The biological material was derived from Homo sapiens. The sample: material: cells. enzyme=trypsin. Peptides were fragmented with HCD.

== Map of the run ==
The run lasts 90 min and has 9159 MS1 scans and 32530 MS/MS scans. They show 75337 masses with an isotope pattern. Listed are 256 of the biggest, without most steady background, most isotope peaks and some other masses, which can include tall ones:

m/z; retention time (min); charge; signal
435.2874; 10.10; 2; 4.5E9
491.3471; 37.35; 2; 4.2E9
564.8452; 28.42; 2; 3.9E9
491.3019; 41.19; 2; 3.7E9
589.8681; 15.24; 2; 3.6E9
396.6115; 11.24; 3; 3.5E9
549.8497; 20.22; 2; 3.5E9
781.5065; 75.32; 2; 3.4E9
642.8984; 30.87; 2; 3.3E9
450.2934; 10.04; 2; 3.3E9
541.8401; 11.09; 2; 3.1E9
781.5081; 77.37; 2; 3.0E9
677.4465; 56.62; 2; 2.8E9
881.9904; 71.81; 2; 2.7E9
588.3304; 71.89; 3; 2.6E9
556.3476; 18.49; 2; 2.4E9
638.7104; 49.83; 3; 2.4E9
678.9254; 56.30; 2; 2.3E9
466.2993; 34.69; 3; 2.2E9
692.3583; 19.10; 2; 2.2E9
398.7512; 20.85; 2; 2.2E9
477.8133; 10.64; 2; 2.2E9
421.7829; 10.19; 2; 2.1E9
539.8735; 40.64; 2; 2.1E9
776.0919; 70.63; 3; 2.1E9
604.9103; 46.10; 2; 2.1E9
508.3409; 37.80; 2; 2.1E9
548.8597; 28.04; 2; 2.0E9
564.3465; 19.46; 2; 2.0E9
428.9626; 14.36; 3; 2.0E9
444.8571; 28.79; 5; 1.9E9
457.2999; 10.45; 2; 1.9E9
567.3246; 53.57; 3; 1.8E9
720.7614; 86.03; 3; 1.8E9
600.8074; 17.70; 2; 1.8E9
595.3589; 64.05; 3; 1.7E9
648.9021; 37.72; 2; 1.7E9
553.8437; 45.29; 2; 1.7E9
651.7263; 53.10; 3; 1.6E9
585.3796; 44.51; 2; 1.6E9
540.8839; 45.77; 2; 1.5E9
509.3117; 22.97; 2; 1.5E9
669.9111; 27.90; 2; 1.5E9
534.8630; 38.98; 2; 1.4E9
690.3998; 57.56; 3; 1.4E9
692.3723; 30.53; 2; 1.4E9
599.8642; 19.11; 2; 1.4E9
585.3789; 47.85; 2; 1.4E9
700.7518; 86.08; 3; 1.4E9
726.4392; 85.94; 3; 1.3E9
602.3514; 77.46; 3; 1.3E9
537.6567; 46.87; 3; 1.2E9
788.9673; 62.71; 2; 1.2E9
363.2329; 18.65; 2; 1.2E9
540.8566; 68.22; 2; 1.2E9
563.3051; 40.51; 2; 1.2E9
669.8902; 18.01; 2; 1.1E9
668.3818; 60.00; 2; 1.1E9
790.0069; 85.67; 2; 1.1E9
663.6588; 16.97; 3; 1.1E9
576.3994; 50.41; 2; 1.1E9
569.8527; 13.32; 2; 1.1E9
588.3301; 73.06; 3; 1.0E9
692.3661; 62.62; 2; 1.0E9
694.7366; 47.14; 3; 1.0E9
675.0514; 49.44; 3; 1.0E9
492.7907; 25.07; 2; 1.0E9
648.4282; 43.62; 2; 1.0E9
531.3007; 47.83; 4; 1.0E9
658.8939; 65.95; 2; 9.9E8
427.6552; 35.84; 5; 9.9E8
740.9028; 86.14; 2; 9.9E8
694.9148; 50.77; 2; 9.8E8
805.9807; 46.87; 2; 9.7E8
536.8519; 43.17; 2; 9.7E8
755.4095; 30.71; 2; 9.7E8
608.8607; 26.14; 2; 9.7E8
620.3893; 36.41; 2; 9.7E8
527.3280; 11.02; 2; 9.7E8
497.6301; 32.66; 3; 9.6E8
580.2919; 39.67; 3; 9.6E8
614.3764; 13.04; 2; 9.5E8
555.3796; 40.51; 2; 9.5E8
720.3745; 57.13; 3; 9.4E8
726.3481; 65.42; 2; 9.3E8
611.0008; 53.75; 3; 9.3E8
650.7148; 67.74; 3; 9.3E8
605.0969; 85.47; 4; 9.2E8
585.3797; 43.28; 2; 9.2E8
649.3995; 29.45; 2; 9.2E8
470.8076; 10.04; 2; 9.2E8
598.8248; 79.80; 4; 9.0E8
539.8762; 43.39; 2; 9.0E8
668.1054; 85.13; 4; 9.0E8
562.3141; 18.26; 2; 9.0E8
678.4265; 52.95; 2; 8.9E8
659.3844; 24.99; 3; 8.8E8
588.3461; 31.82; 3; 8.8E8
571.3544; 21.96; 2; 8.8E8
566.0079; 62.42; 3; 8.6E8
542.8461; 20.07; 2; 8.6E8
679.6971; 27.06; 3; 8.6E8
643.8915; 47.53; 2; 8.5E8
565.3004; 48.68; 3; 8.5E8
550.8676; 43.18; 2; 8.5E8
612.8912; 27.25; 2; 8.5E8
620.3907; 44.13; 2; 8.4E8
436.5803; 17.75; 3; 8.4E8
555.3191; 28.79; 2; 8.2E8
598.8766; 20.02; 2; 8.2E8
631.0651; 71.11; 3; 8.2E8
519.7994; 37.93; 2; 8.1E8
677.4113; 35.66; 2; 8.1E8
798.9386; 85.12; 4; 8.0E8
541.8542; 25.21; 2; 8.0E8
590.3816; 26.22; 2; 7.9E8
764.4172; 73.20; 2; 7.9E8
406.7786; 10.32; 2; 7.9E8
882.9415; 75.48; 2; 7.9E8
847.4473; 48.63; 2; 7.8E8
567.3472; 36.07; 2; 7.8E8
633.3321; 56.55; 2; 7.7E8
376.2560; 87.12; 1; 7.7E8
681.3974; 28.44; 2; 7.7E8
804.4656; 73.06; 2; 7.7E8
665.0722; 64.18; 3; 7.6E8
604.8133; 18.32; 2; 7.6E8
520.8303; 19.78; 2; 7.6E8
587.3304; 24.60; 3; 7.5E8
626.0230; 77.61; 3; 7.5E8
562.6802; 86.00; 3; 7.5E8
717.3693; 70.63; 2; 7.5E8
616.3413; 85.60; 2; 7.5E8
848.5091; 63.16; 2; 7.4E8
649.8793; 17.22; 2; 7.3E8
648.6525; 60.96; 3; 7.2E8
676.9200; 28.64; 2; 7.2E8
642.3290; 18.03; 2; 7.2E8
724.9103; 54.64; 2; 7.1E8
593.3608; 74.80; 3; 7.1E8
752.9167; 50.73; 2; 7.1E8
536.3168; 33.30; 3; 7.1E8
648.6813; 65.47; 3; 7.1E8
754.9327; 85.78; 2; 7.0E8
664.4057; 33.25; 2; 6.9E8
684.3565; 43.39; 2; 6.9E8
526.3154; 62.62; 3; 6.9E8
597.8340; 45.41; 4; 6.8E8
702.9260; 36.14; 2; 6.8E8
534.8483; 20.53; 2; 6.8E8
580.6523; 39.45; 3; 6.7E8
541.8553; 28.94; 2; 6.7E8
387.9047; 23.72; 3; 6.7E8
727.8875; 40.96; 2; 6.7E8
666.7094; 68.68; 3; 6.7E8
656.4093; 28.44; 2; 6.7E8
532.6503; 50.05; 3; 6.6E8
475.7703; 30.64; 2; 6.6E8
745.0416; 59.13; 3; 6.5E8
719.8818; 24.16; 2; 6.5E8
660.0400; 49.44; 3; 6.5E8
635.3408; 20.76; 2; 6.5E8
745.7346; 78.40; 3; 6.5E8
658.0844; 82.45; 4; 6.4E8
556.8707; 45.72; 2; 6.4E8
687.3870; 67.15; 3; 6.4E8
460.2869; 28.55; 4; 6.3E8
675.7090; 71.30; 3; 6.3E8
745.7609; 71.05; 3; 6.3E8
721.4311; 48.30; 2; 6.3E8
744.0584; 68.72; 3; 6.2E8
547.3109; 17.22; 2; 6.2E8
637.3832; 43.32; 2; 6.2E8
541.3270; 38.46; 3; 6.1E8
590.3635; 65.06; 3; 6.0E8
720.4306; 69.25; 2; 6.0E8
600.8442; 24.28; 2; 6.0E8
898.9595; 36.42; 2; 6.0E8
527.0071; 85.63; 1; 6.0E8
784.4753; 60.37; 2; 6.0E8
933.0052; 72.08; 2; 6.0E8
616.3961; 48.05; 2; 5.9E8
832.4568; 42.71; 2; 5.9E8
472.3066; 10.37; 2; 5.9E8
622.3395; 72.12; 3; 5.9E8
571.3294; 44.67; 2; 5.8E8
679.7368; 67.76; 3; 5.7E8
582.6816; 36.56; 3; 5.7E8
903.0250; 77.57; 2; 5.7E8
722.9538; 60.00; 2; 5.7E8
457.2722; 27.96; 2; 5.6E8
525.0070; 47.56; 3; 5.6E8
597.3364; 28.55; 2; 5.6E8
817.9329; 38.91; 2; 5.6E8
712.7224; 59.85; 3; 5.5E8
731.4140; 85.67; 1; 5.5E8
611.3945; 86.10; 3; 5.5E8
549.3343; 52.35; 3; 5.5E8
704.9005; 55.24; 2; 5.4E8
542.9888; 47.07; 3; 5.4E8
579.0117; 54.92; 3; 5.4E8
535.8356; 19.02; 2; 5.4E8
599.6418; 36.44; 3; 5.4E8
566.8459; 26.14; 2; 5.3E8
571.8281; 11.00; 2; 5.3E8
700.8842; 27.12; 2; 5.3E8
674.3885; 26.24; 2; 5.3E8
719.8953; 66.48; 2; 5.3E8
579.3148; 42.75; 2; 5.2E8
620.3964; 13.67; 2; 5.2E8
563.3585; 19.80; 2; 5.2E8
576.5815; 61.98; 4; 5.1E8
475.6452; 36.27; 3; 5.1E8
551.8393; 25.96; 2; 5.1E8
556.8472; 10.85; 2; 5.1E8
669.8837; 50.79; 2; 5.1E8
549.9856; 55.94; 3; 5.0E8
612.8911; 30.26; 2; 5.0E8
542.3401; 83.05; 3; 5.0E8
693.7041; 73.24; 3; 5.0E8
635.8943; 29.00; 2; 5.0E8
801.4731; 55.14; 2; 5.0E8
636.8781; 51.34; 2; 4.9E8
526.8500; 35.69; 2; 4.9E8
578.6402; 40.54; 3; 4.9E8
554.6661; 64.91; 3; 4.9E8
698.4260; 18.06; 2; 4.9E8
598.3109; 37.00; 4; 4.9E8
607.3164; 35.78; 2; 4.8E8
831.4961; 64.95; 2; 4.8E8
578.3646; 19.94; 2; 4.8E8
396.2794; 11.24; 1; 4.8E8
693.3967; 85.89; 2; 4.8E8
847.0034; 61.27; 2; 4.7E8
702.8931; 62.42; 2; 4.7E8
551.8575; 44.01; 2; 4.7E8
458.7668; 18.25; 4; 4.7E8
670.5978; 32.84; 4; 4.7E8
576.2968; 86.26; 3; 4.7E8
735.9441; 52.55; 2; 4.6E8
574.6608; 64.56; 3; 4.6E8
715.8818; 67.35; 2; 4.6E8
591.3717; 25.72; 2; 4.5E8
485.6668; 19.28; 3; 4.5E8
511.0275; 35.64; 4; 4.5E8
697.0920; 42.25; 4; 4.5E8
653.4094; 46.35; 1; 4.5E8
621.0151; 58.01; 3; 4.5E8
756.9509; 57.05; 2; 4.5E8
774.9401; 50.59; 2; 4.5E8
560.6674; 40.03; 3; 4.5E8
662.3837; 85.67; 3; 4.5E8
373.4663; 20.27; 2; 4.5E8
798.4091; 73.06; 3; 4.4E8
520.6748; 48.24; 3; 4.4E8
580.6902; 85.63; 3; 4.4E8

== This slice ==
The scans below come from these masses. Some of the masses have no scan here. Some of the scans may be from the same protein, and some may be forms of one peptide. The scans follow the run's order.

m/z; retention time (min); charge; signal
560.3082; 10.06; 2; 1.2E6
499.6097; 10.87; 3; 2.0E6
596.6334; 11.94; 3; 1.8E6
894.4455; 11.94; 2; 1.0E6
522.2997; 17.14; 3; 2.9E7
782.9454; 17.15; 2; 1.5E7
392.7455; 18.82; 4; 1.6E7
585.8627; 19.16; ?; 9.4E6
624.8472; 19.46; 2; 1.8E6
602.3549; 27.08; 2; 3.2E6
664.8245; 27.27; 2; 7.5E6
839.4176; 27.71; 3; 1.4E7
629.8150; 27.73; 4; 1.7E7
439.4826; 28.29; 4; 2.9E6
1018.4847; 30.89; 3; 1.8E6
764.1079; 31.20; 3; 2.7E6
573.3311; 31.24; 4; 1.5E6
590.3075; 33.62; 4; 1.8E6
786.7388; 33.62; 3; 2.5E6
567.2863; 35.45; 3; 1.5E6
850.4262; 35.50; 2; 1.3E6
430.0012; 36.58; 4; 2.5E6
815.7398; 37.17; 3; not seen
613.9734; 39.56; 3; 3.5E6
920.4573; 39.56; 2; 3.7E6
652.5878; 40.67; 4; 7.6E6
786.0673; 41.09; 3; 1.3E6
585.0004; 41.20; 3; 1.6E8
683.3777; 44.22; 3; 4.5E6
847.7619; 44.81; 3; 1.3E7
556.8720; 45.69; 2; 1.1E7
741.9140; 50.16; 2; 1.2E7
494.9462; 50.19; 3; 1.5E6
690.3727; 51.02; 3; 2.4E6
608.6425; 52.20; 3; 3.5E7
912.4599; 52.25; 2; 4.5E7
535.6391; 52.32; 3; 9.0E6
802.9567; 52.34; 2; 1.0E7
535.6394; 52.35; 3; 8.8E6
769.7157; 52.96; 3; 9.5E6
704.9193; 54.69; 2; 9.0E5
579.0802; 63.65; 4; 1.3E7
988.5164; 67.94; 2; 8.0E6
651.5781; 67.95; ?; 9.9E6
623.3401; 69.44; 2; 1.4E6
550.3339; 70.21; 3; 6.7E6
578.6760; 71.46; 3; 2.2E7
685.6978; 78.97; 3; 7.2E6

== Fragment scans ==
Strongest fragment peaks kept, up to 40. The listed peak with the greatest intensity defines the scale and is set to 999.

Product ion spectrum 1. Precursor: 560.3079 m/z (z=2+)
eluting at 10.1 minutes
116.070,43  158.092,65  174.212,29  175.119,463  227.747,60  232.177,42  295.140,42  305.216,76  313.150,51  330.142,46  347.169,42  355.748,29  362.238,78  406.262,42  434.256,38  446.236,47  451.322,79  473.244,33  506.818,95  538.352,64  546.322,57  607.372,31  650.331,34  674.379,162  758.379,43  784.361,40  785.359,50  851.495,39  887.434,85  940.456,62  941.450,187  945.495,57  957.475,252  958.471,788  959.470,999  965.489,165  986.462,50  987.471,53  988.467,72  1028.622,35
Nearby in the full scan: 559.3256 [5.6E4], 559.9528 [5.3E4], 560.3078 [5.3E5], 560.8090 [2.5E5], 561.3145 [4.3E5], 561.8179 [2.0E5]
Peak annotations:
175.119  y1
347.169  y3
446.236  y4
758.379  y7
362.238  b1
546.322  b3
674.379  b4
945.495  b7
158.092  y1-NH3
330.142  y3-NH3
295.140  internal-PSQ-H2O
313.150  internal-PSQ
305.216  whole tag
What it could be:
- [TMTpro]-GPSQVGDR - 0.98
From: Acyl-coenzyme A thioesterase 11 (ACOT11, Q8WXI4)

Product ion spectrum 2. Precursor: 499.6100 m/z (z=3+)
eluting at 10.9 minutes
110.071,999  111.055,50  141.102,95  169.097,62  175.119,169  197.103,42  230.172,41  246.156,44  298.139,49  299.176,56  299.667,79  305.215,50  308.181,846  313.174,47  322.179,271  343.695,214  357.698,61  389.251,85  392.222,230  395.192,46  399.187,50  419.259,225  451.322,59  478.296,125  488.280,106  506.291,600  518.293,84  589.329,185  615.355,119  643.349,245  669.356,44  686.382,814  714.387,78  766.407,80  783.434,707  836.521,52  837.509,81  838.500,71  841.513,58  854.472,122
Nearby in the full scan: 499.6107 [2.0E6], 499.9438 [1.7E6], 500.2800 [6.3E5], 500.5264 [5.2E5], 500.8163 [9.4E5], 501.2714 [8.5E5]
Peak annotations:
175.119  y1
389.251  y3
518.293  y4
589.329  y5
686.382  y6
343.695  y6++
783.434  y7
392.222  y7++
854.472  y8
419.259  b1
506.291  b2
643.349  b3
322.179  b3++
714.387  b4
357.698  b4++
669.356  y6-NH3
766.407  y7-NH3
488.280  b2-H2O
313.174  b3-H2O++
478.296  a2
615.355  a3
141.102  internal-AP-CO
169.097  internal-AP
298.139  internal-PAE
395.192  internal-PPAE
399.187  internal-PAET
110.071  H immonium
305.215  whole tag
What it could be:
- [TMTpro]-NSHAPPAETIR - 0.99
From: Leucine zipper protein 1 (LUZP1, Q86V48)

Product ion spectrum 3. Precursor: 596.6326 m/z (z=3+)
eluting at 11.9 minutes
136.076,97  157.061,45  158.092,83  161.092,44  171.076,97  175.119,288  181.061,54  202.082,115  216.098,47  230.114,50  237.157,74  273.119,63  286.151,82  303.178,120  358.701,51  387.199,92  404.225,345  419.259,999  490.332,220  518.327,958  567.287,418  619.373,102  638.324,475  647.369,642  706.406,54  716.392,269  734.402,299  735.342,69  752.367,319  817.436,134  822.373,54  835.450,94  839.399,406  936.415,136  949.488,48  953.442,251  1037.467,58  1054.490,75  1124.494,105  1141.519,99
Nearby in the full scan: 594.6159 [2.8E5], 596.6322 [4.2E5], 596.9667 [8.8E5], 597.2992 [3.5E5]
Peak annotations:
175.119  y1
303.178  y2
404.225  y3
567.287  y4
638.324  y5
752.367  y6
839.399  y7
953.442  y8
1054.490  y9
1141.519  y10
419.259  b1
518.327  b2
647.369  b3
734.402  b4
835.450  b5
949.488  b6
158.092  y1-NH3
286.151  y2-NH3
387.199  y3-NH3
735.342  y6-NH3
822.373  y7-NH3
936.415  y8-NH3
1037.467  y9-NH3
1124.494  y10-NH3
716.392  b4-H2O
817.436  b5-H2O
490.332  a2
619.373  a3
706.406  a4
202.082  internal-NS
216.098  internal-TN
230.114  internal-TQ
273.119  internal-SNA
136.076  Y immonium
What it could be:
- [TMTpro]-NVESTNSNAYTQR - 0.99
From: Leucine zipper protein 1 (LUZP1, Q86V48)

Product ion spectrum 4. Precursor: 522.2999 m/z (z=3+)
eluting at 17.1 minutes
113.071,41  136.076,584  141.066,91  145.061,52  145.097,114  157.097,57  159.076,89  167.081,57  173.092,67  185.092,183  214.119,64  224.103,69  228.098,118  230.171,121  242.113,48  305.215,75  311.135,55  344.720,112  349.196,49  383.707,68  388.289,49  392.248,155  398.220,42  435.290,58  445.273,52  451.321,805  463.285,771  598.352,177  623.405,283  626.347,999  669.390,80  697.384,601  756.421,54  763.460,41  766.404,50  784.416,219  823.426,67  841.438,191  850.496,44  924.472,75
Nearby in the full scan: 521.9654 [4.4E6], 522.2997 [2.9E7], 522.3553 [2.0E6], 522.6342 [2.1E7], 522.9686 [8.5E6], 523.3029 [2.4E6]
Peak annotations:
451.321  y1
623.405  y3
392.248  b1
463.285  b2
626.347  b3
697.384  b4
784.416  b5
841.438  b6
763.460  y5-H2O
850.496  y6-H2O
445.273  b2-H2O
766.404  b5-H2O
823.426  b6-H2O
924.472  b7-H2O
435.290  a2
598.352  a3
669.390  a4
756.421  a5
141.066  internal-AS-H2O
145.061  internal-SG
145.097  internal-TA-CO
159.076  internal-AS
173.092  internal-TA
136.076  Y immonium
305.215  whole tag
What it could be:
- [TMTpro]-SAYASGTTAK[TMTpro] - 0.99
From: Afadin (AFDN, P55196)

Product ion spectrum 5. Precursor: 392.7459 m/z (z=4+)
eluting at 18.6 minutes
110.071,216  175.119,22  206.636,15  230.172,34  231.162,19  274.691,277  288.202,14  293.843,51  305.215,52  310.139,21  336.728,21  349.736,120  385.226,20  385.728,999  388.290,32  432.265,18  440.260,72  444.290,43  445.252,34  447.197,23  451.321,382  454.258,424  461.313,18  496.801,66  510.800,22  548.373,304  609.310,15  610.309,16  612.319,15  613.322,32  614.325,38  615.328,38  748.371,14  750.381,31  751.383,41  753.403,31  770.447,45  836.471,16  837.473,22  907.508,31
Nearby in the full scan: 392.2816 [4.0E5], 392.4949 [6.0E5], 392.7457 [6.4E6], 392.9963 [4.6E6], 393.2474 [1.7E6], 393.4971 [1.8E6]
Peak annotations:
451.321  y1
548.373  y2
274.691  y2++
461.313  b1
231.162  b1++
770.447  b4
385.728  b4++
907.508  b5
454.258  b5++
510.800  b6++
496.801  y6-H2O++
445.252  b5-H2O++
310.139  internal-PPD
447.197  internal-PPDH
110.071  H immonium
305.215  whole tag
What it could be:
- [TMTpro]-RPPDHIPK[TMTpro] - 0.95
From: Afadin (AFDN, P55196)

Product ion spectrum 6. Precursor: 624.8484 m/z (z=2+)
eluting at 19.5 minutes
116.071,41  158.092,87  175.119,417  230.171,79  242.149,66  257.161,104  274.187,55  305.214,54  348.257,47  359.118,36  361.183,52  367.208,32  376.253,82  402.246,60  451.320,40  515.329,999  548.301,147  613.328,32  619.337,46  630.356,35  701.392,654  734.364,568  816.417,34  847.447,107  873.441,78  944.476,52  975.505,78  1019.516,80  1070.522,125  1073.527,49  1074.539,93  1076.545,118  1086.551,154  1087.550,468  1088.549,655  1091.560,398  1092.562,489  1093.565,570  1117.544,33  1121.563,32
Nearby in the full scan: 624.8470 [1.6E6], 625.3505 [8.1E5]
Peak annotations:
175.119  y1
274.187  y2
402.246  y3
515.329  y4
630.356  y5
701.392  y6
816.417  y7
873.441  y8
376.253  b1
548.301  b3
619.337  b4
734.364  b5
847.447  b6
975.505  b7
158.092  y1-NH3
257.161  y2-NH3
613.328  y5-NH3
348.257  a1
242.149  internal-LQ
359.118  internal-GDAD
305.214  whole tag
What it could be:
- [TMTpro]-AGDADLQVR - 0.99
From: Carbohydrate sulfotransferase 14 (CHST14, Q8NCH0)

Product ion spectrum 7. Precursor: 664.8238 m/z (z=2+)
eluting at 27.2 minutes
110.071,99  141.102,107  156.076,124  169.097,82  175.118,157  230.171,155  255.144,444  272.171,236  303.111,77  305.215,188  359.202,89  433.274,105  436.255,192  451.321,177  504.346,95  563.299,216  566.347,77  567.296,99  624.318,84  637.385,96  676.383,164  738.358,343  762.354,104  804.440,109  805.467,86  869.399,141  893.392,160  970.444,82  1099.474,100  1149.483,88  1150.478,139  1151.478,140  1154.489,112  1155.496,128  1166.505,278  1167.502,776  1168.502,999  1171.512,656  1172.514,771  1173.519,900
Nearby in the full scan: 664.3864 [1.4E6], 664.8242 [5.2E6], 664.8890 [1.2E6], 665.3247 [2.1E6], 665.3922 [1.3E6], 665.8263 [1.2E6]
Peak annotations:
175.118  y1
272.171  y2
359.202  y3
762.354  y7
893.392  y8
436.255  b1
567.296  b2
624.318  b3
738.358  b4
869.399  b5
970.444  b6
255.144  y2-NH3
303.111  internal-MGN
305.215  whole tag
What it could be:
- [TMTpro]-MMGNMTSPR - 0.99
From: Influenza virus NS1A-binding protein (IVNS1ABP, Q9Y6Y0)

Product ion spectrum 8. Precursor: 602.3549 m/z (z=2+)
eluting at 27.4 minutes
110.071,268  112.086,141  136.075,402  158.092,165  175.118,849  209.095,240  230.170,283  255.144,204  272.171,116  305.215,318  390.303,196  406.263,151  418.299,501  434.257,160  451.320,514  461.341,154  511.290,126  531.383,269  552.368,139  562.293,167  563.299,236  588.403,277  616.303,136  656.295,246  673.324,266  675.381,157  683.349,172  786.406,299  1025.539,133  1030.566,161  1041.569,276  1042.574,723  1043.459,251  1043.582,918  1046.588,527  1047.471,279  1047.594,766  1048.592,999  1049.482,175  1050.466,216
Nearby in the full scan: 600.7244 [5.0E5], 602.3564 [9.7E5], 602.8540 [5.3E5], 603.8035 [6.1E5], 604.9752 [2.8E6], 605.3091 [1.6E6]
Peak annotations:
175.118  y1
616.303  y5
673.324  y6
786.406  y7
418.299  b1
531.383  b2
588.403  b3
158.092  y1-NH3
656.295  y6-NH3
390.303  a1
112.086  R-NH3 immonium
305.215  whole tag
What it could be:
- [TMTpro]-LLGPSQER - 0.95
From: HAUS augmin-like complex subunit 4 (HAUS4, Q9H6D7)

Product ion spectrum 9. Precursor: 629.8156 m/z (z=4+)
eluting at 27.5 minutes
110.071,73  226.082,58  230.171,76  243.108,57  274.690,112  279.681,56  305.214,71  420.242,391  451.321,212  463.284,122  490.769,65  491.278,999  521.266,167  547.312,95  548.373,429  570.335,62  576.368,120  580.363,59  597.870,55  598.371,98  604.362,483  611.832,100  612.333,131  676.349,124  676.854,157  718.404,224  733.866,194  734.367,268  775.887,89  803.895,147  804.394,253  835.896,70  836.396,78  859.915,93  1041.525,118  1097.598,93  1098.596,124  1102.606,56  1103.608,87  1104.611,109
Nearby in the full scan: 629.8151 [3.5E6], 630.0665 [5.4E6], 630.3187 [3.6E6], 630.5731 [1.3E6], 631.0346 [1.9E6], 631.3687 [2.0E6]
Peak annotations:
451.321  y1
580.363  y2
490.769  y5++
547.312  y6++
611.832  y7++
676.349  y8++
733.866  y9++
835.896  y11++
420.242  b1
491.278  b2
604.362  b3
718.404  b4
803.895  y11-CH4SO++
463.284  a2
576.368  a3
243.108  internal-NQ
305.214  whole tag
612.333  y7++ iso1
676.854  y8++ iso1
734.367  y9++ iso1
804.394  y11-CH4SO++ iso1
836.396  y11++ iso1
What it could be:
- [TMTpro]-DAINQGM[Oxidation]DEELERDEK[TMTpro] - 0.99
From: Pyruvate dehydrogenase E1 component subunit beta, mitochondrial (PDHB, P11177)

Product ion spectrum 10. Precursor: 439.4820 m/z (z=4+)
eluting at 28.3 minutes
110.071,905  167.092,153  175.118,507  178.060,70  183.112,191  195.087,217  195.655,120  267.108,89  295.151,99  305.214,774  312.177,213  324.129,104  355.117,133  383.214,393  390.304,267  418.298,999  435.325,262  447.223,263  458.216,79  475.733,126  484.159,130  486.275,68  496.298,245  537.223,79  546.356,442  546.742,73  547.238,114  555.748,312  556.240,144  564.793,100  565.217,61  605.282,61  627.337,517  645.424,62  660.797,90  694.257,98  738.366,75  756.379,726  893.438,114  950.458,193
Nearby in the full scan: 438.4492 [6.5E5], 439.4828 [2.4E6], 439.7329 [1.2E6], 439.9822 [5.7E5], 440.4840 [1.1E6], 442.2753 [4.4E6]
Peak annotations:
175.118  y1
312.177  y2
383.214  y3
496.298  y4
627.337  y5
756.379  y6
893.438  y7
447.223  y7++
950.458  y8
475.733  y8++
555.748  y9++
605.282  y10++
418.298  b1
546.356  b2
645.424  b3
564.793  b7++
295.151  y2-NH3
738.366  y6-H2O
546.742  y9-H2O++
547.238  y9-NH3++
660.797  y11-NH3++
390.304  a1
167.092  internal-GH-CO
195.087  internal-GH
267.108  internal-HE
324.129  internal-GHE
355.117  internal-C[Carbamidomethyl]GH
484.159  internal-C[Carbamidomethyl]GHE
110.071  H immonium
305.214  whole tag
What it could be:
- [TMTpro]-LQVC[Carbamidomethyl]GHEMLAHR - 0.99
From: Influenza virus NS1A-binding protein (IVNS1ABP, Q9Y6Y0)

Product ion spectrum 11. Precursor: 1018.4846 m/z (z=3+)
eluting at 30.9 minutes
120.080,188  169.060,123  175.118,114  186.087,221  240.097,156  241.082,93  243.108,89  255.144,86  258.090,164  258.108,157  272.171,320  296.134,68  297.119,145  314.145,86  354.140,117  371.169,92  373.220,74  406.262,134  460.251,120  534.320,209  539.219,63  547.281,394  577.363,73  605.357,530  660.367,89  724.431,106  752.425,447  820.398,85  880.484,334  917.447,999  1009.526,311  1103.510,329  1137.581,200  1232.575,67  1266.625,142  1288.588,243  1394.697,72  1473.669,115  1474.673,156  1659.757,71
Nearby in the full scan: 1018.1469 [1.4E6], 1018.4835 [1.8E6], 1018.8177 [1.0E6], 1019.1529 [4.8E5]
Peak annotations:
175.118  y1
272.171  y2
373.220  y3
460.251  y4
547.281  y5
660.367  y6
820.398  y7
917.447  y8
1103.510  y10
1288.588  y12
1473.669  y14
406.262  b1
534.320  b2
605.357  b3
752.425  b4
880.484  b5
1009.526  b6
1137.581  b7
1266.625  b8
1394.697  b9
255.144  y2-NH3
577.363  a3
724.431  a4
186.087  internal-QG
240.097  internal-QE-H2O
243.108  internal-GQG
258.090  internal-PC[Carbamidomethyl]
258.108  internal-QE
314.145  internal-QGQ
371.169  internal-QGQG
120.080  F immonium
1474.673  y14 iso1
What it could be:
- [TMTpro]-TQAFQEQEQGQGQGQGEPC[Carbamidomethyl]ISSTPR with an M+1 precursor - 0.98
From: Protein phosphatase Slingshot homolog 3 (SSH3, Q8TE77)

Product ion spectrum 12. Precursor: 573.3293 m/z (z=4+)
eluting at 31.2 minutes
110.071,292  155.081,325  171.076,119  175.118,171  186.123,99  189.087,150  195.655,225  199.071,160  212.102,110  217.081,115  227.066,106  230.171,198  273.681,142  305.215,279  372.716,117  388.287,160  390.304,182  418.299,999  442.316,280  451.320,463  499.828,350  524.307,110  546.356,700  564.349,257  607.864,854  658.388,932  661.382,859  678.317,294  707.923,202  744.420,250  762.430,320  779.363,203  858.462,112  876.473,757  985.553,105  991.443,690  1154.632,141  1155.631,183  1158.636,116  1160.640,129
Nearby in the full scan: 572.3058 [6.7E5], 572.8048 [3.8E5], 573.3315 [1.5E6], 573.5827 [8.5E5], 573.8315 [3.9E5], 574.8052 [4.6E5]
Peak annotations:
451.320  y1
442.316  y2++
499.828  y3++
564.349  y4++
607.864  y5++
658.388  y6++
707.923  y7++
418.299  b1
546.356  b2
661.382  b3
762.430  b4
876.473  b5
744.420  b4-H2O
858.462  b5-H2O
390.304  a1
171.076  internal-TS-H2O
189.087  internal-TS
199.071  internal-DT-H2O
217.081  internal-DT
305.215  whole tag
What it could be:
- [TMTpro]-IQDTNVTSEDK[TMTpro]K[TMTpro] - 0.99
From: HAUS augmin-like complex subunit 4 (HAUS4, Q9H6D7)

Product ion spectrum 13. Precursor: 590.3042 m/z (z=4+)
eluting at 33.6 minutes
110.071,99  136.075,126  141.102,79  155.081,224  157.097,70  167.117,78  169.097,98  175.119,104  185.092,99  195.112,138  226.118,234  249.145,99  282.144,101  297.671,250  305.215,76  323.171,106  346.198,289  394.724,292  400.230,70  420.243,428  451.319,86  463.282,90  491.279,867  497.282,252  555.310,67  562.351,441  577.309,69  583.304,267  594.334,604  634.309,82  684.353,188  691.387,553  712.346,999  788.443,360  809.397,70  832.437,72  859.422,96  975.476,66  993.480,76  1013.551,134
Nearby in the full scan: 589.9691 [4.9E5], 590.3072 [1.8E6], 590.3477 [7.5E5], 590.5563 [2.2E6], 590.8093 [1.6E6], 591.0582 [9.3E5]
Peak annotations:
175.119  y1
400.230  y3
497.282  y4
249.145  y4++
594.334  y5
297.671  y5++
691.387  y6
346.198  y6++
788.443  y7
394.724  y7++
1013.551  y10
420.243  b1
583.304  b2
712.346  b3
809.397  b4
993.480  b6
577.309  y5-NH3
975.476  b6-H2O
555.310  a2
684.353  a3
141.102  internal-PA-CO
155.081  internal-PG
157.097  internal-PS-CO
167.117  internal-PP-CO
169.097  internal-PA
185.092  internal-PS
195.112  internal-PP
226.118  internal-PQ
282.144  internal-PPS
323.171  internal-PPQ
136.075  Y immonium
305.215  whole tag
What it could be:
- [TMTpro]-DYEPPSPSPAPGAPPPPPQR - 0.99
From: Afadin (AFDN, P55196)

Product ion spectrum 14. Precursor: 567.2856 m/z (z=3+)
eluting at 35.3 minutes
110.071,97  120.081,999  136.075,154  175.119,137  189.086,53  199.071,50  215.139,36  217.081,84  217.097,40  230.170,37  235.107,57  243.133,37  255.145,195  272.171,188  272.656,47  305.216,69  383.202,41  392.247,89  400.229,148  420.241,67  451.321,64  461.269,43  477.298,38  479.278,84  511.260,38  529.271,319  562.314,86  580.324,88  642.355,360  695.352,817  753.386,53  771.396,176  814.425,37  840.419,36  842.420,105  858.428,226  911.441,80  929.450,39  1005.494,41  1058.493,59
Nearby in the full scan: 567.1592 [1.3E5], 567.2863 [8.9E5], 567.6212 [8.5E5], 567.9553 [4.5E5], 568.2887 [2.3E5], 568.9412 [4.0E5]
Peak annotations:
175.119  y1
272.171  y2
400.229  y3
529.271  y4
642.355  y5
771.396  y6
858.428  y7
1005.494  y8
392.247  b1
479.278  b2
580.324  b3
695.352  b4
842.420  b5
929.450  b6
1058.493  b7
255.145  y2-NH3
383.202  y3-NH3
511.260  y4-H2O
753.386  y6-H2O
840.419  y7-H2O
461.269  b2-H2O
562.314  b3-H2O
911.441  b6-H2O
814.425  a5
189.086  internal-ST
199.071  internal-TD-H2O
215.139  internal-EL-CO
217.081  internal-TD
217.097  internal-FS-H2O
235.107  internal-FS
243.133  internal-EL
120.081  F immonium
305.216  whole tag
What it could be:
- [TMTpro]-SSTDFSELEQPR - 0.99
From: Leucine zipper protein 1 (LUZP1, Q86V48)

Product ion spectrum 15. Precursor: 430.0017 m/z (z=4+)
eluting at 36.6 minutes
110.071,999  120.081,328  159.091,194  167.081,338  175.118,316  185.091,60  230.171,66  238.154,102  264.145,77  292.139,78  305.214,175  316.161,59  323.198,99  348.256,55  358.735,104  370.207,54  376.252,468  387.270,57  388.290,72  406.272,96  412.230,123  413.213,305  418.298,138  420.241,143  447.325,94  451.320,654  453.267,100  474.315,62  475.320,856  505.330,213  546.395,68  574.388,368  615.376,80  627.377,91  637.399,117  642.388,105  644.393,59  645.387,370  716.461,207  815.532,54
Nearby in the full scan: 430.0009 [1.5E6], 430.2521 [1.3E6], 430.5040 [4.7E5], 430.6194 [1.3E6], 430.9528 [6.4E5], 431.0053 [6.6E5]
Peak annotations:
451.320  y1
637.399  y2
418.298  b1
505.330  b2
642.388  b3
292.139  internal-HPG
110.071  H immonium
120.081  F immonium
159.091  W immonium
305.214  whole tag
What it could be:
- [TMTpro]-LSHPGHFWK[TMTpro] - 0.98
From: Kinase suppressor of Ras 1 (KSR1, Q8IVT5) (or a close relative)

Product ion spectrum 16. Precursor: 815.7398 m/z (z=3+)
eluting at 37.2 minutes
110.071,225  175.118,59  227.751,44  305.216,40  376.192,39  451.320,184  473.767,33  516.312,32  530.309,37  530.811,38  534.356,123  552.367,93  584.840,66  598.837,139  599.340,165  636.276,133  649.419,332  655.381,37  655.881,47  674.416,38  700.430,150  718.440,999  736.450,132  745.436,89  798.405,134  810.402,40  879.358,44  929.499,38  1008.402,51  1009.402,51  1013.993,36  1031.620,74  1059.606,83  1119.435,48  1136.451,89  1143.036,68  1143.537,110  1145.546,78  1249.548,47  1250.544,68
Peak annotations:
175.118  y1
376.192  y3
636.276  y5
879.358  y7
1008.402  y8
1136.451  y9
1249.548  y10
473.767  b6++
1059.606  b7
530.309  b7++
598.837  b8++
655.381  b9++
1119.435  y9-NH3
929.499  b6-NH3
1031.620  a7
110.071  H immonium
305.216  whole tag
530.811  b7++ iso1
599.340  b8++ iso1
655.881  b9++ iso1
1009.402  y8 iso1
1250.544  y10 iso1
What it could be:
- [TMTpro]-DRLEGAIHLQEQDMENSR - 0.99
From: HAUS augmin-like complex subunit 4 (HAUS4, Q9H6D7)

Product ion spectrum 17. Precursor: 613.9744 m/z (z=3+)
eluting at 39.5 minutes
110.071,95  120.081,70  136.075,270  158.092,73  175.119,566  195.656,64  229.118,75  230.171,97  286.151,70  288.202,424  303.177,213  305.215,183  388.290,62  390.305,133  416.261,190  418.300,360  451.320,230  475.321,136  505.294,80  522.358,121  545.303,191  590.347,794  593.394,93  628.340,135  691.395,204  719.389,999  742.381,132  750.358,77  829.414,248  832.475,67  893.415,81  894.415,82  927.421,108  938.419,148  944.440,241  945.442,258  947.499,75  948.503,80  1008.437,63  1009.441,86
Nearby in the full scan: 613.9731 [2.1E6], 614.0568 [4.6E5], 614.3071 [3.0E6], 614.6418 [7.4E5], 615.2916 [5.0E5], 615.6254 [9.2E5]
Peak annotations:
175.119  y1
303.177  y2
416.261  y3
545.303  y4
893.415  y7
1008.437  y8
418.300  b1
475.321  b2
590.347  b3
719.389  b4
832.475  b5
947.499  b6
158.092  y1-NH3
286.151  y2-NH3
628.340  y5-CH4SO
742.381  y6-CH4SO
829.414  y7-CH4SO
944.440  y8-CH4SO
390.305  a1
691.395  a4
229.118  internal-LD
305.215  whole tag
894.415  y7 iso1
945.442  y8-CH4SO iso1
948.503  b6 iso1
What it could be:
- [TMTpro]-IGDELDSNM[Oxidation]ELQR - 0.99
From: Apoptosis regulator BAX (BAX, Q07812)

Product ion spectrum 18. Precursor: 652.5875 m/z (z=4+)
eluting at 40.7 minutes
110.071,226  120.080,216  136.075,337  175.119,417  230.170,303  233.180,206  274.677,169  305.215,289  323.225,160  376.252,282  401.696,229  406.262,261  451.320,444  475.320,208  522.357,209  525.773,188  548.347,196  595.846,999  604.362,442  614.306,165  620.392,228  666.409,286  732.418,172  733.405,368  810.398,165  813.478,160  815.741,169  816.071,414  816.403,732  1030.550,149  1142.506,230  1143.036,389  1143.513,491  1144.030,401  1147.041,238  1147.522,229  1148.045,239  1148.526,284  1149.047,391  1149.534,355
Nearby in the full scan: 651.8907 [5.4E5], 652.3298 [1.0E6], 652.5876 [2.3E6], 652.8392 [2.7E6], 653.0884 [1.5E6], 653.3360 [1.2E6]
Peak annotations:
175.119  y1
732.418  y7
816.403  b12++
110.071  H immonium
120.080  F immonium
305.215  whole tag
What it could be:
- [TMTpro]-M[Oxidation]FLHSGPARGPC[Carbamidomethyl]TAAGRSASVR with an M+1 precursor - 0.40
- [TMTpro]-AETSEDSASRGETTGRSQK[TMTpro] with an M+2 precursor - 0.10
The fragments do not clearly separate these candidates.

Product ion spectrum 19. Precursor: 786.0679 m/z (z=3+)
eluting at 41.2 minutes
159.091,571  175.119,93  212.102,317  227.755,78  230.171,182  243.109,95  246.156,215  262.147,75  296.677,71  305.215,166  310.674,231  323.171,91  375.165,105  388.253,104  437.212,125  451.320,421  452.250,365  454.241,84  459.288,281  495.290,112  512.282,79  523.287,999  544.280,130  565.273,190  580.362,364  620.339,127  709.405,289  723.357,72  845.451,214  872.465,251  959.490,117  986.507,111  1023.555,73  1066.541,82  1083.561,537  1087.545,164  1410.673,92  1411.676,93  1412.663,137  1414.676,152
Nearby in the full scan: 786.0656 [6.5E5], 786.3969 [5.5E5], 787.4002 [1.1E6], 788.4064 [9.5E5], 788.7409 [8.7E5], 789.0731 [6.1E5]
Peak annotations:
451.320  y1
580.362  y2
709.405  y3
872.465  y4
986.507  y5
1083.561  y6
452.250  b1
523.287  b2
620.339  b3
845.451  b5
959.490  b6
1087.545  b7
1066.541  y6-NH3
459.288  b2-CH4SO
1023.555  b7-CH4SO
495.290  a2
212.102  internal-PN
243.109  internal-QN
323.171  internal-PPQ
375.165  internal-PNY
437.212  internal-PPQN
565.273  internal-PPQNQ
159.091  W immonium
305.215  whole tag
What it could be:
- [TMTpro]-M[Oxidation]APPQNQWPNYEEK[TMTpro] - 0.99
From: Afadin (AFDN, P55196)

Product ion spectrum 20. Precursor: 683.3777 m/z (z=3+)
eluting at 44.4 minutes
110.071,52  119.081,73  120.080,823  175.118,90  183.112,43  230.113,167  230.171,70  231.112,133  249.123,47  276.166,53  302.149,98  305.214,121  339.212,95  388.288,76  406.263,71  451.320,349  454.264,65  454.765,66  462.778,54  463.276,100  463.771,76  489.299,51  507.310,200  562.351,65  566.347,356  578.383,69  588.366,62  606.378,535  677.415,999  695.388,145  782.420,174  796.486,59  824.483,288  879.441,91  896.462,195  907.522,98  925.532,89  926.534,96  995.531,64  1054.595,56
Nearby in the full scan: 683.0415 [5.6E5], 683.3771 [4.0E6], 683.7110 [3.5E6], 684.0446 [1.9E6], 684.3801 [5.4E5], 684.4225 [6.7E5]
Peak annotations:
451.320  y1
566.347  y2
695.388  y3
782.420  y4
896.462  y5
995.531  y6
406.263  b1
507.310  b2
606.378  b3
677.415  b4
824.483  b5
925.532  b6
879.441  y5-NH3
489.299  b2-H2O
588.366  b3-H2O
907.522  b6-H2O
578.383  a3
796.486  a5
230.113  internal-TQ
231.112  internal-FT-H2O
249.123  internal-FT
120.080  F immonium
305.214  whole tag
926.534  b6 iso1
What it could be:
- [TMTpro]-TTVAFTQVNSEDK[TMTpro] - 0.99
From: Large ribosomal subunit protein eL8 (RPL7A, P62424)

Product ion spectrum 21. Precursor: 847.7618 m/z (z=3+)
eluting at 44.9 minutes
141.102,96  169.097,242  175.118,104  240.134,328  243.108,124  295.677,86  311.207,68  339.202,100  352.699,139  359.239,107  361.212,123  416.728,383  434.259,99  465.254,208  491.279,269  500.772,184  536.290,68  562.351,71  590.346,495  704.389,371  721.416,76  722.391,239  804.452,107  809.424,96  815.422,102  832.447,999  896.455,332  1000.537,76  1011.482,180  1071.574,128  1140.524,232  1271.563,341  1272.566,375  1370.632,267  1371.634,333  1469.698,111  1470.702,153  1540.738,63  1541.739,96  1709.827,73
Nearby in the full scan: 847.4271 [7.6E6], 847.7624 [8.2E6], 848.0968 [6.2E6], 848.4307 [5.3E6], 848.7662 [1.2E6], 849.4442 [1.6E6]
Peak annotations:
175.118  y1
359.239  y3
722.391  y6
809.424  y7
896.455  y8
1011.482  y9
1140.524  y10
1271.563  y11
1370.632  y12
1469.698  y13
1540.738  y14
434.259  b1
491.279  b2
590.346  b3
704.389  b4
832.447  b5
1000.537  b7
1071.574  b8
352.699  y6-H2O++
815.422  b5-NH3
562.351  a3
804.452  a5
141.102  internal-PA-CO
169.097  internal-PA
240.134  internal-PAA
243.108  internal-NQ
339.202  internal-PAAV
1272.566  y11 iso1
1371.634  y12 iso1
1470.702  y13 iso1
1541.739  y14 iso1
What it could be:
- [TMTpro]-EGVNQPAAVVMEDSSPHEALR with an M+1 precursor - 0.99
From: Leucine zipper protein 1 (LUZP1, Q86V48)

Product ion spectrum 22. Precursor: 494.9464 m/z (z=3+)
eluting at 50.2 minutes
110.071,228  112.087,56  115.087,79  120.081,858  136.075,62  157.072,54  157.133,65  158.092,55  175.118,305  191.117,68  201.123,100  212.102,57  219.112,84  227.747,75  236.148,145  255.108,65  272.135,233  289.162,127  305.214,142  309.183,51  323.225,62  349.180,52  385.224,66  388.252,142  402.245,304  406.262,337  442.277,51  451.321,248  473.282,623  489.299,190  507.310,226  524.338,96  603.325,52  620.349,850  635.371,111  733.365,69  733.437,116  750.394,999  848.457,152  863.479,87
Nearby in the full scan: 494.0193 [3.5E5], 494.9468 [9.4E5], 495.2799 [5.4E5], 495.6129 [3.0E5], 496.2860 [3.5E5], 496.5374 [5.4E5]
Peak annotations:
175.118  y1
289.162  y2
402.245  y3
473.282  y4
620.349  y5
733.437  y6
848.457  y7
406.262  b1
507.310  b2
635.371  b3
750.394  b4
863.479  b5
158.092  y1-NH3
272.135  y2-NH3
385.224  y3-NH3
603.325  y5-NH3
489.299  b2-H2O
733.365  b4-NH3
191.117  internal-FA-CO
219.112  internal-FA
112.087  R-NH3 immonium
120.081  F immonium
305.214  whole tag
What it could be:
- [TMTpro]-TTQDLFAINR - 0.99
From: Rho-related BTB domain-containing protein 3 (RHOBTB3, O94955)

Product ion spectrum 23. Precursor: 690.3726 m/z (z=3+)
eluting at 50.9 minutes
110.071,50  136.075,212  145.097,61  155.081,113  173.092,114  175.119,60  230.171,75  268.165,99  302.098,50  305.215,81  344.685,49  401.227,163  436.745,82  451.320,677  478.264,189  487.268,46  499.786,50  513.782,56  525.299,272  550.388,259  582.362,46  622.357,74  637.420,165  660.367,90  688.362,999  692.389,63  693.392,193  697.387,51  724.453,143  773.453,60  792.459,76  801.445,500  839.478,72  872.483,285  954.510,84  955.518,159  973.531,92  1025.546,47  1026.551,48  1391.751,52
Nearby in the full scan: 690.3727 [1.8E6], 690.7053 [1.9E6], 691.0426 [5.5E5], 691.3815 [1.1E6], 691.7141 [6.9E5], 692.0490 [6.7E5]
Peak annotations:
451.320  y1
550.388  y2
637.420  y3
724.453  y4
839.478  y5
954.510  y6
1025.546  y7
525.299  b2
688.362  b3
801.445  b4
872.483  b5
973.531  b6
955.518  b6-H2O
1026.551  b7-H2O
660.367  a3
773.453  a4
145.097  internal-AT-CO
155.081  internal-AT-H2O
173.092  internal-AT
302.098  internal-ADD
136.075  Y immonium
305.215  whole tag
What it could be:
- [TMTpro]-GYYLATAADDSSVK[TMTpro] - 0.99
From: Pre-mRNA-processing factor 19 (PRPF19, Q9UMS4)

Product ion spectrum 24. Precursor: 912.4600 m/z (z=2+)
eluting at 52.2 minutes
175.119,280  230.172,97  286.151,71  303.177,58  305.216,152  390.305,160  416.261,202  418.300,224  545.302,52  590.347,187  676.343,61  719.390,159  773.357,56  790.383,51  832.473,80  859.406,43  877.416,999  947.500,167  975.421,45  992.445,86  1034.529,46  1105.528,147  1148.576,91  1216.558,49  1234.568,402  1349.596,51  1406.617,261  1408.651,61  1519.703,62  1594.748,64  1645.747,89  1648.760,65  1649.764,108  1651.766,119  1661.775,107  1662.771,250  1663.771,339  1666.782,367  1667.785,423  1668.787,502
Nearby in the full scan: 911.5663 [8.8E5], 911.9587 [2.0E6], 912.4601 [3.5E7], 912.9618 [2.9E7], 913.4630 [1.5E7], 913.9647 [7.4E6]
Relative to scan 17, the neutral mass is about 16.00 Da lighter. Recurring here: that scan's b3, b4, b5, b6, y1, y2, y3 and y4. Moved by the same mass: scan 17's y7 to 877.416, y8 to 992.445.
Peak annotations:
175.119  y1
303.177  y2
416.261  y3
545.302  y4
676.343  y5
790.383  y6
877.416  y7
992.445  y8
1105.528  y9
1234.568  y10
1349.596  y11
1406.617  y12
418.300  b1
590.347  b3
719.390  b4
832.473  b5
947.500  b6
1034.529  b7
1148.576  b8
1408.651  b10
286.151  y2-NH3
773.357  y6-NH3
859.406  y7-H2O
975.421  y8-NH3
1216.558  y10-H2O
390.305  a1
305.216  whole tag
What it could be:
- [TMTpro]-IGDELDSNMELQR - 0.99
From: Apoptosis regulator BAX (BAX, Q07812)

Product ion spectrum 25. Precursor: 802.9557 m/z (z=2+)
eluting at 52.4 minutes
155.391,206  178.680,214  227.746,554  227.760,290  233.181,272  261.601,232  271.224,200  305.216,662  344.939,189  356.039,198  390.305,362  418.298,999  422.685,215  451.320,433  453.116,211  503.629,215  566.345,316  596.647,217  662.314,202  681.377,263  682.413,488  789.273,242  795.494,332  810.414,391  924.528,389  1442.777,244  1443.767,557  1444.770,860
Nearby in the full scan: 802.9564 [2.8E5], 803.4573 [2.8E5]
Peak annotations:
451.320  y1
566.345  y2
681.377  y3
810.414  y4
418.298  b1
682.413  b3
795.494  b4
924.528  b5
390.305  a1
305.216  whole tag
What it could be:
- [TMTpro]-LYTLEDDK[TMTpro] - 0.99
From: Acyl-coenzyme A thioesterase 11 (ACOT11, Q8WXI4)

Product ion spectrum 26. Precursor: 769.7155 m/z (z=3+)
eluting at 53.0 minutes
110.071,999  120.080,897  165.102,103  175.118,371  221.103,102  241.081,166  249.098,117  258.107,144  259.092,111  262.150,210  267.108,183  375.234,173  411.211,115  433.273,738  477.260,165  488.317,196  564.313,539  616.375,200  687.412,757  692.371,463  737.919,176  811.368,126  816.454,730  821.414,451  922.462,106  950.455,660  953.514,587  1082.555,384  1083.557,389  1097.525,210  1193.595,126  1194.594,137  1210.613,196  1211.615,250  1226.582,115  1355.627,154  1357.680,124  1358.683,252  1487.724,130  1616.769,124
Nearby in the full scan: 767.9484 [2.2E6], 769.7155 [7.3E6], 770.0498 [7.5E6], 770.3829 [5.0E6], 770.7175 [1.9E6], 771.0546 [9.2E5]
Peak annotations:
175.118  y1
262.150  y2
375.234  y3
488.317  y4
616.375  y5
687.412  y6
816.454  y7
953.514  y8
477.260  y8++
1082.555  y9
1210.613  y10
1357.680  y11
433.273  b1
564.313  b2
692.371  b3
821.414  b4
950.455  b5
1097.525  b6
1193.595  y10-NH3
922.462  a5
241.081  internal-EE-H2O
249.098  internal-EH-H2O
258.107  internal-QE
259.092  internal-EE
267.108  internal-EH
110.071  H immonium
120.080  F immonium
1083.557  y9 iso1
1194.594  y10-NH3 iso1
1211.615  y10 iso1
What it could be:
- [TMTpro]-QMQEEFQEHEAQLLSR - 0.99
From: Mitochondrial ubiquitin ligase activator of NFKB 1 (MUL1, Q969V5)

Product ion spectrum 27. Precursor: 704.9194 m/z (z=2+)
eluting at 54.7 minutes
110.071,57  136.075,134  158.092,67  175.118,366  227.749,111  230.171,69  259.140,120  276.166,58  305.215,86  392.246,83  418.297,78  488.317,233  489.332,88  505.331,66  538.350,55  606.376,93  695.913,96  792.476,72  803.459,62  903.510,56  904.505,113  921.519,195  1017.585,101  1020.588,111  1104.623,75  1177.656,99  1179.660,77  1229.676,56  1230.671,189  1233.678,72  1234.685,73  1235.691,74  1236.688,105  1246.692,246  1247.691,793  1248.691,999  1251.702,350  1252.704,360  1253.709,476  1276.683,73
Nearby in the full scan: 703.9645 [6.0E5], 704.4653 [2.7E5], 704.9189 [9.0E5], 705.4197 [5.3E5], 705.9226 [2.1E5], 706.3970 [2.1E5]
Peak annotations:
175.118  y1
276.166  y2
488.317  y4
803.459  y7
904.505  y8
1017.585  y9
392.246  b1
505.331  b2
606.376  b3
792.476  b5
921.519  b6
1020.588  b7
158.092  y1-NH3
259.140  y2-NH3
903.510  b6-H2O
695.913  prec-H2O++
305.215  whole tag
What it could be:
- [TMTpro]-SLTVSEVLTR - 0.99
From: Leucine zipper protein 1 (LUZP1, Q86V48)

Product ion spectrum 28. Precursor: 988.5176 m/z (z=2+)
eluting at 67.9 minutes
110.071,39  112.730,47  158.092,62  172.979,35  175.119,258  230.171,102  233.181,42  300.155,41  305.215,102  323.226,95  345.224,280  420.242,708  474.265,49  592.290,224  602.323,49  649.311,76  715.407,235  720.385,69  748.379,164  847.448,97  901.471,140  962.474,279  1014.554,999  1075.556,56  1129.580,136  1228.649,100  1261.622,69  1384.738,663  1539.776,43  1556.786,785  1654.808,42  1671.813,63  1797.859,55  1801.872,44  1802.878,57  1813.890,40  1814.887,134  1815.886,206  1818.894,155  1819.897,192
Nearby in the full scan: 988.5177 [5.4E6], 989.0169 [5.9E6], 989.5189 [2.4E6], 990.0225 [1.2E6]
Peak annotations:
175.119  y1
345.224  y3
474.265  y4
602.323  y5
715.407  y6
901.471  y8
1014.554  y9
1129.580  y10
1228.649  y11
1384.738  y13
1556.786  y15
420.242  b1
592.290  b3
649.311  b4
748.379  b5
847.448  b6
962.474  b7
1075.556  b8
1261.622  b10
158.092  y1-NH3
1671.813  b14-NH3
720.385  a5
300.155  internal-IGE
305.215  whole tag
What it could be:
- [TMTpro]-N[Deamidated]GDGVVDIGELQEGLR - 0.99
From: Mitochondrial adenyl nucleotide antiporter SLC25A24 (SLC25A24, Q6NUK1)

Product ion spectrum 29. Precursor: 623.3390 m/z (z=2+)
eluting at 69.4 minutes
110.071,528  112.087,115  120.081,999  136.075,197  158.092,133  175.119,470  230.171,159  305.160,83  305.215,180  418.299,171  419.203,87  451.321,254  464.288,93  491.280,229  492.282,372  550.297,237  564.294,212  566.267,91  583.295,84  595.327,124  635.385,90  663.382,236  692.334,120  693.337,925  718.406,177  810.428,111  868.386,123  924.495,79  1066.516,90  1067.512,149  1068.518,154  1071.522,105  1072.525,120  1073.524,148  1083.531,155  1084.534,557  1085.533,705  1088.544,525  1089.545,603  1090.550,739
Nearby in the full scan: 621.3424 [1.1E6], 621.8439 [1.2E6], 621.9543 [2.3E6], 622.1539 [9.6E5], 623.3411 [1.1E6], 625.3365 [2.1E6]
Peak annotations:
175.119  y1
583.295  y5
810.428  y7
550.297  b2
663.382  b3
924.495  b6
158.092  y1-NH3
305.160  y2-NH3
419.203  y4-NH3
566.267  y5-NH3
635.385  a3
112.087  R-NH3 immonium
120.081  F immonium
305.215  whole tag
What it could be:
- [TMTpro]-MNIFGGFR - 0.99
From: Mitochondrial adenyl nucleotide antiporter SLC25A24 (SLC25A24, Q6NUK1)

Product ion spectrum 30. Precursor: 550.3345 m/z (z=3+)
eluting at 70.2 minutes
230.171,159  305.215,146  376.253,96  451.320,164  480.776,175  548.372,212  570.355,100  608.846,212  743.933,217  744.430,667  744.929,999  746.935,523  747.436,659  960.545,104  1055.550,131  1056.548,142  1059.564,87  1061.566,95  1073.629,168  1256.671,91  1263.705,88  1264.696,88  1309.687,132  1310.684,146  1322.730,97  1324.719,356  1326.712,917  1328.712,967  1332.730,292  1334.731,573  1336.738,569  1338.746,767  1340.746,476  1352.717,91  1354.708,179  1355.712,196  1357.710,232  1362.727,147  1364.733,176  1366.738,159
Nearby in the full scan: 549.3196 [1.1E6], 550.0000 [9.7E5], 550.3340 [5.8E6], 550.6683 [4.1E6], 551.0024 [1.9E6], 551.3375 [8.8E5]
Peak annotations:
451.320  y1
960.545  y5
480.776  y5++
1073.629  y6
376.253  b1
548.372  a3
305.215  whole tag
What it could be:
- [TMTpro]-ATVLTTERK[TMTpro] with a sodium ion in place of a proton (+21.982 Da) (unlocalised) - 0.40
From: Pre-mRNA-processing factor 19 (PRPF19, Q9UMS4), if the peptide is right

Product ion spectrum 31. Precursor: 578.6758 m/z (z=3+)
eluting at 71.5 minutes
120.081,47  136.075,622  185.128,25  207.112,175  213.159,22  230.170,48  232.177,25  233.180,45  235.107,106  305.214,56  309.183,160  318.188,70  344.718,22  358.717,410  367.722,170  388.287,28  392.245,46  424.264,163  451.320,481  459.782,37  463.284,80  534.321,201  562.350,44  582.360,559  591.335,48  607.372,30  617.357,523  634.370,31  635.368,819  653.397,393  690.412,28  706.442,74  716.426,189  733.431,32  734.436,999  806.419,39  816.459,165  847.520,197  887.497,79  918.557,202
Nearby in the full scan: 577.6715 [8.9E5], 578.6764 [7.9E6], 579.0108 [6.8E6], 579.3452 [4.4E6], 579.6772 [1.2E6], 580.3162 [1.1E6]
Peak annotations:
451.320  y1
582.360  y2
653.397  y3
816.459  y4
887.497  y5
392.245  b1
463.284  b2
534.321  b3
635.368  b4
734.436  b5
847.520  b6
918.557  b7
617.357  b4-H2O
716.426  b5-H2O
607.372  a4
706.442  a5
185.128  internal-LA
207.112  internal-AY-CO
213.159  internal-VL
235.107  internal-AY
136.075  Y immonium
305.214  whole tag
What it could be:
- [TMTpro]-SAATVLAYAMK[TMTpro] - 0.99
From: Protein phosphatase Slingshot homolog 3 (SSH3, Q8TE77)

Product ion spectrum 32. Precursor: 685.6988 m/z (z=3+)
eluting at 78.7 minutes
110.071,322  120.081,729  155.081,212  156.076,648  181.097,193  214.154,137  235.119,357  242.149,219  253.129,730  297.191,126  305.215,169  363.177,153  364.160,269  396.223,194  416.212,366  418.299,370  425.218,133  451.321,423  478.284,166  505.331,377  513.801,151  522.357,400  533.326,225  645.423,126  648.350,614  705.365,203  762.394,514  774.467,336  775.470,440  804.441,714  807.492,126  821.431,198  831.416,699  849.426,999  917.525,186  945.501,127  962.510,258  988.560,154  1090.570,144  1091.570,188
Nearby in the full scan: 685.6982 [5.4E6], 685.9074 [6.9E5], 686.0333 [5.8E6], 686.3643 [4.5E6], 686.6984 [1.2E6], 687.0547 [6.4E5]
Peak annotations:
156.076  y1
253.129  y2
705.365  y7
418.299  b1
533.326  b2
648.350  b3
762.394  b4
849.426  b5
962.510  b6
1090.570  b7
235.119  y2-H2O
363.177  y3-H2O
364.160  y3-NH3
831.416  b5-H2O
505.331  a2
821.431  a5
155.081  internal-GP
214.154  internal-IQ-CO
242.149  internal-IQ
396.223  internal-PGIQ
110.071  H immonium
120.081  F immonium
305.215  whole tag
1091.570  b7 iso1
What it could be:
- [TMTpro]-LDDNSIQLFGPGIQPH - 0.99
From: Afadin (AFDN, P55196)

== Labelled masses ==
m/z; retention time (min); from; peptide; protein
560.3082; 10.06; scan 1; [TMTpro]-GPSQVGDR; ACOT11
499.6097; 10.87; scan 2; [TMTpro]-NSHAPPAETIR; LUZP1
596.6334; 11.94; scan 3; [TMTpro]-NVESTNSNAYTQR; LUZP1
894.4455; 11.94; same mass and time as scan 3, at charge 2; [TMTpro]-NVESTNSNAYTQR; LUZP1
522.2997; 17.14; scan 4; [TMTpro]-SAYASGTTAK[TMTpro]; AFDN
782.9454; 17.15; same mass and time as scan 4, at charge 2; [TMTpro]-SAYASGTTAK[TMTpro]; AFDN
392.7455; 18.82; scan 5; [TMTpro]-RPPDHIPK[TMTpro]; AFDN
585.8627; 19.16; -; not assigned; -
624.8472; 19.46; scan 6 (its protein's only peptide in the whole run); [TMTpro]-AGDADLQVR; CHST14 (rests on one peptide)
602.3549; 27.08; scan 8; [TMTpro]-LLGPSQER; HAUS4
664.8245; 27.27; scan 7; [TMTpro]-MMGNMTSPR; IVNS1ABP
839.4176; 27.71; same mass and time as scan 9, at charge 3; [TMTpro]-DAINQGM[Oxidation]DEELERDEK[TMTpro]; PDHB
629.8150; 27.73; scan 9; [TMTpro]-DAINQGM[Oxidation]DEELERDEK[TMTpro]; PDHB
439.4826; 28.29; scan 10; [TMTpro]-LQVC[Carbamidomethyl]GHEMLAHR; IVNS1ABP
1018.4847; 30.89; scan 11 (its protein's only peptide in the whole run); [TMTpro]-TQAFQEQEQGQGQGQGEPC[Carbamidomethyl]ISSTPR with an M+1 precursor; SSH3 (rests on one peptide)
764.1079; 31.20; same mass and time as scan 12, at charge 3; [TMTpro]-IQDTNVTSEDK[TMTpro]K[TMTpro]; HAUS4
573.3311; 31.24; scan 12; [TMTpro]-IQDTNVTSEDK[TMTpro]K[TMTpro]; HAUS4
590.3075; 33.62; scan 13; [TMTpro]-DYEPPSPSPAPGAPPPPPQR; AFDN
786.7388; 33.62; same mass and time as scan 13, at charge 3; [TMTpro]-DYEPPSPSPAPGAPPPPPQR; AFDN
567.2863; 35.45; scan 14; [TMTpro]-SSTDFSELEQPR; LUZP1
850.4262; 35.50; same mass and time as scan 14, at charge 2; [TMTpro]-SSTDFSELEQPR; LUZP1
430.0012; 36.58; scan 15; [TMTpro]-LSHPGHFWK[TMTpro]; KSR1 (or a close relative)
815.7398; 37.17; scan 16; [TMTpro]-DRLEGAIHLQEQDMENSR; HAUS4
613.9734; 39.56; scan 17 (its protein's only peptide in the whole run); [TMTpro]-IGDELDSNM[Oxidation]ELQR; BAX (rests on one peptide)
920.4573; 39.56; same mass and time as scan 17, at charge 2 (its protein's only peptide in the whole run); [TMTpro]-IGDELDSNM[Oxidation]ELQR; BAX (rests on one peptide)
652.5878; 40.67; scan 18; [TMTpro]-M[Oxidation]FLHSGPARGPC[Carbamidomethyl]TAAGRSASVR with an M+1 precursor (only a guess); -
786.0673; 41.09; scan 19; [TMTpro]-M[Oxidation]APPQNQWPNYEEK[TMTpro]; AFDN
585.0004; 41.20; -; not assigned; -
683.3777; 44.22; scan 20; [TMTpro]-TTVAFTQVNSEDK[TMTpro]; RPL7A
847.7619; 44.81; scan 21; [TMTpro]-EGVNQPAAVVMEDSSPHEALR with an M+1 precursor; LUZP1
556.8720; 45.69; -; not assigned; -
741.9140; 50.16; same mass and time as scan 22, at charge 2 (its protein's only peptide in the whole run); [TMTpro]-TTQDLFAINR; RHOBTB3 (rests on one peptide)
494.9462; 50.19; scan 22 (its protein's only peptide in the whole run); [TMTpro]-TTQDLFAINR; RHOBTB3 (rests on one peptide)
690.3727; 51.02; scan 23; [TMTpro]-GYYLATAADDSSVK[TMTpro]; PRPF19
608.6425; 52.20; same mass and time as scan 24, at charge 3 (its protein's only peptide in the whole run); [TMTpro]-IGDELDSNMELQR; BAX (rests on one peptide)
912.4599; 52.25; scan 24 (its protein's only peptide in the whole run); [TMTpro]-IGDELDSNMELQR; BAX (rests on one peptide)
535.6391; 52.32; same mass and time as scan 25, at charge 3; [TMTpro]-LYTLEDDK[TMTpro]; ACOT11
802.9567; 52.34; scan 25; [TMTpro]-LYTLEDDK[TMTpro]; ACOT11
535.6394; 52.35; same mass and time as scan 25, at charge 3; [TMTpro]-LYTLEDDK[TMTpro]; ACOT11
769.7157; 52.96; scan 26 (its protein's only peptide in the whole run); [TMTpro]-QMQEEFQEHEAQLLSR; MUL1 (rests on one peptide)
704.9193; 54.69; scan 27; [TMTpro]-SLTVSEVLTR; LUZP1
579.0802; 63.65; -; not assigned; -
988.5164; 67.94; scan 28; [TMTpro]-N[Deamidated]GDGVVDIGELQEGLR; SLC25A24
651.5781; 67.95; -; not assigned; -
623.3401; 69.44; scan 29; [TMTpro]-MNIFGGFR; SLC25A24
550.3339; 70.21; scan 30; [TMTpro]-ATVLTTERK[TMTpro], carrying a sodium ion in place of a proton (+21.982 Da) at an undetermined site (only a guess); PRPF19, if the peptide is right
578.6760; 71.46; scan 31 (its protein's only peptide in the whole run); [TMTpro]-SAATVLAYAMK[TMTpro]; SSH3 (rests on one peptide)
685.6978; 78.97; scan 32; [TMTpro]-LDDNSIQLFGPGIQPH; AFDN

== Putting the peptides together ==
- Scans 1 and 25: 2 peptides of Acyl-coenzyme A thioesterase 11 (ACOT11, Q8WXI4). These scans cover residues 274-281 and 415-422 of its 607 residues.
- Scans 2, 3, 14, 21 and 27: 5 peptides of Leucine zipper protein 1 (LUZP1, Q86V48). These scans cover residues 625-645, 890-900, 943-967 and 996-1005 of its 1076 residues.
- Scans 4, 5, 13, 19 and 32: 5 peptides of Afadin (AFDN, P55196). These scans cover residues 346-353, 433-448, 1187-1196, 1242-1255 and 1691-1710 of its 1824 residues.
- Scans 7 and 10: 2 peptides of Influenza virus NS1A-binding protein (IVNS1ABP, Q9Y6Y0). These scans cover residues 36-47 and 588-596 of its 642 residues.
- Scans 8, 12 and 16: 3 peptides of HAUS augmin-like complex subunit 4 (HAUS4, Q9H6D7). These scans cover residues 99-110, 127-134 and 304-321 of its 363 residues.
- Scans 11 and 31: 2 peptides of Protein phosphatase Slingshot homolog 3 (SSH3, Q8TE77). These scans cover residues 420-430 and 616-640 of its 659 residues.
- Scans 28 and 29: 2 peptides of Mitochondrial adenyl nucleotide antiporter SLC25A24 (SLC25A24, Q6NUK1). These scans cover residues 34-49 and 232-239 of its 477 residues.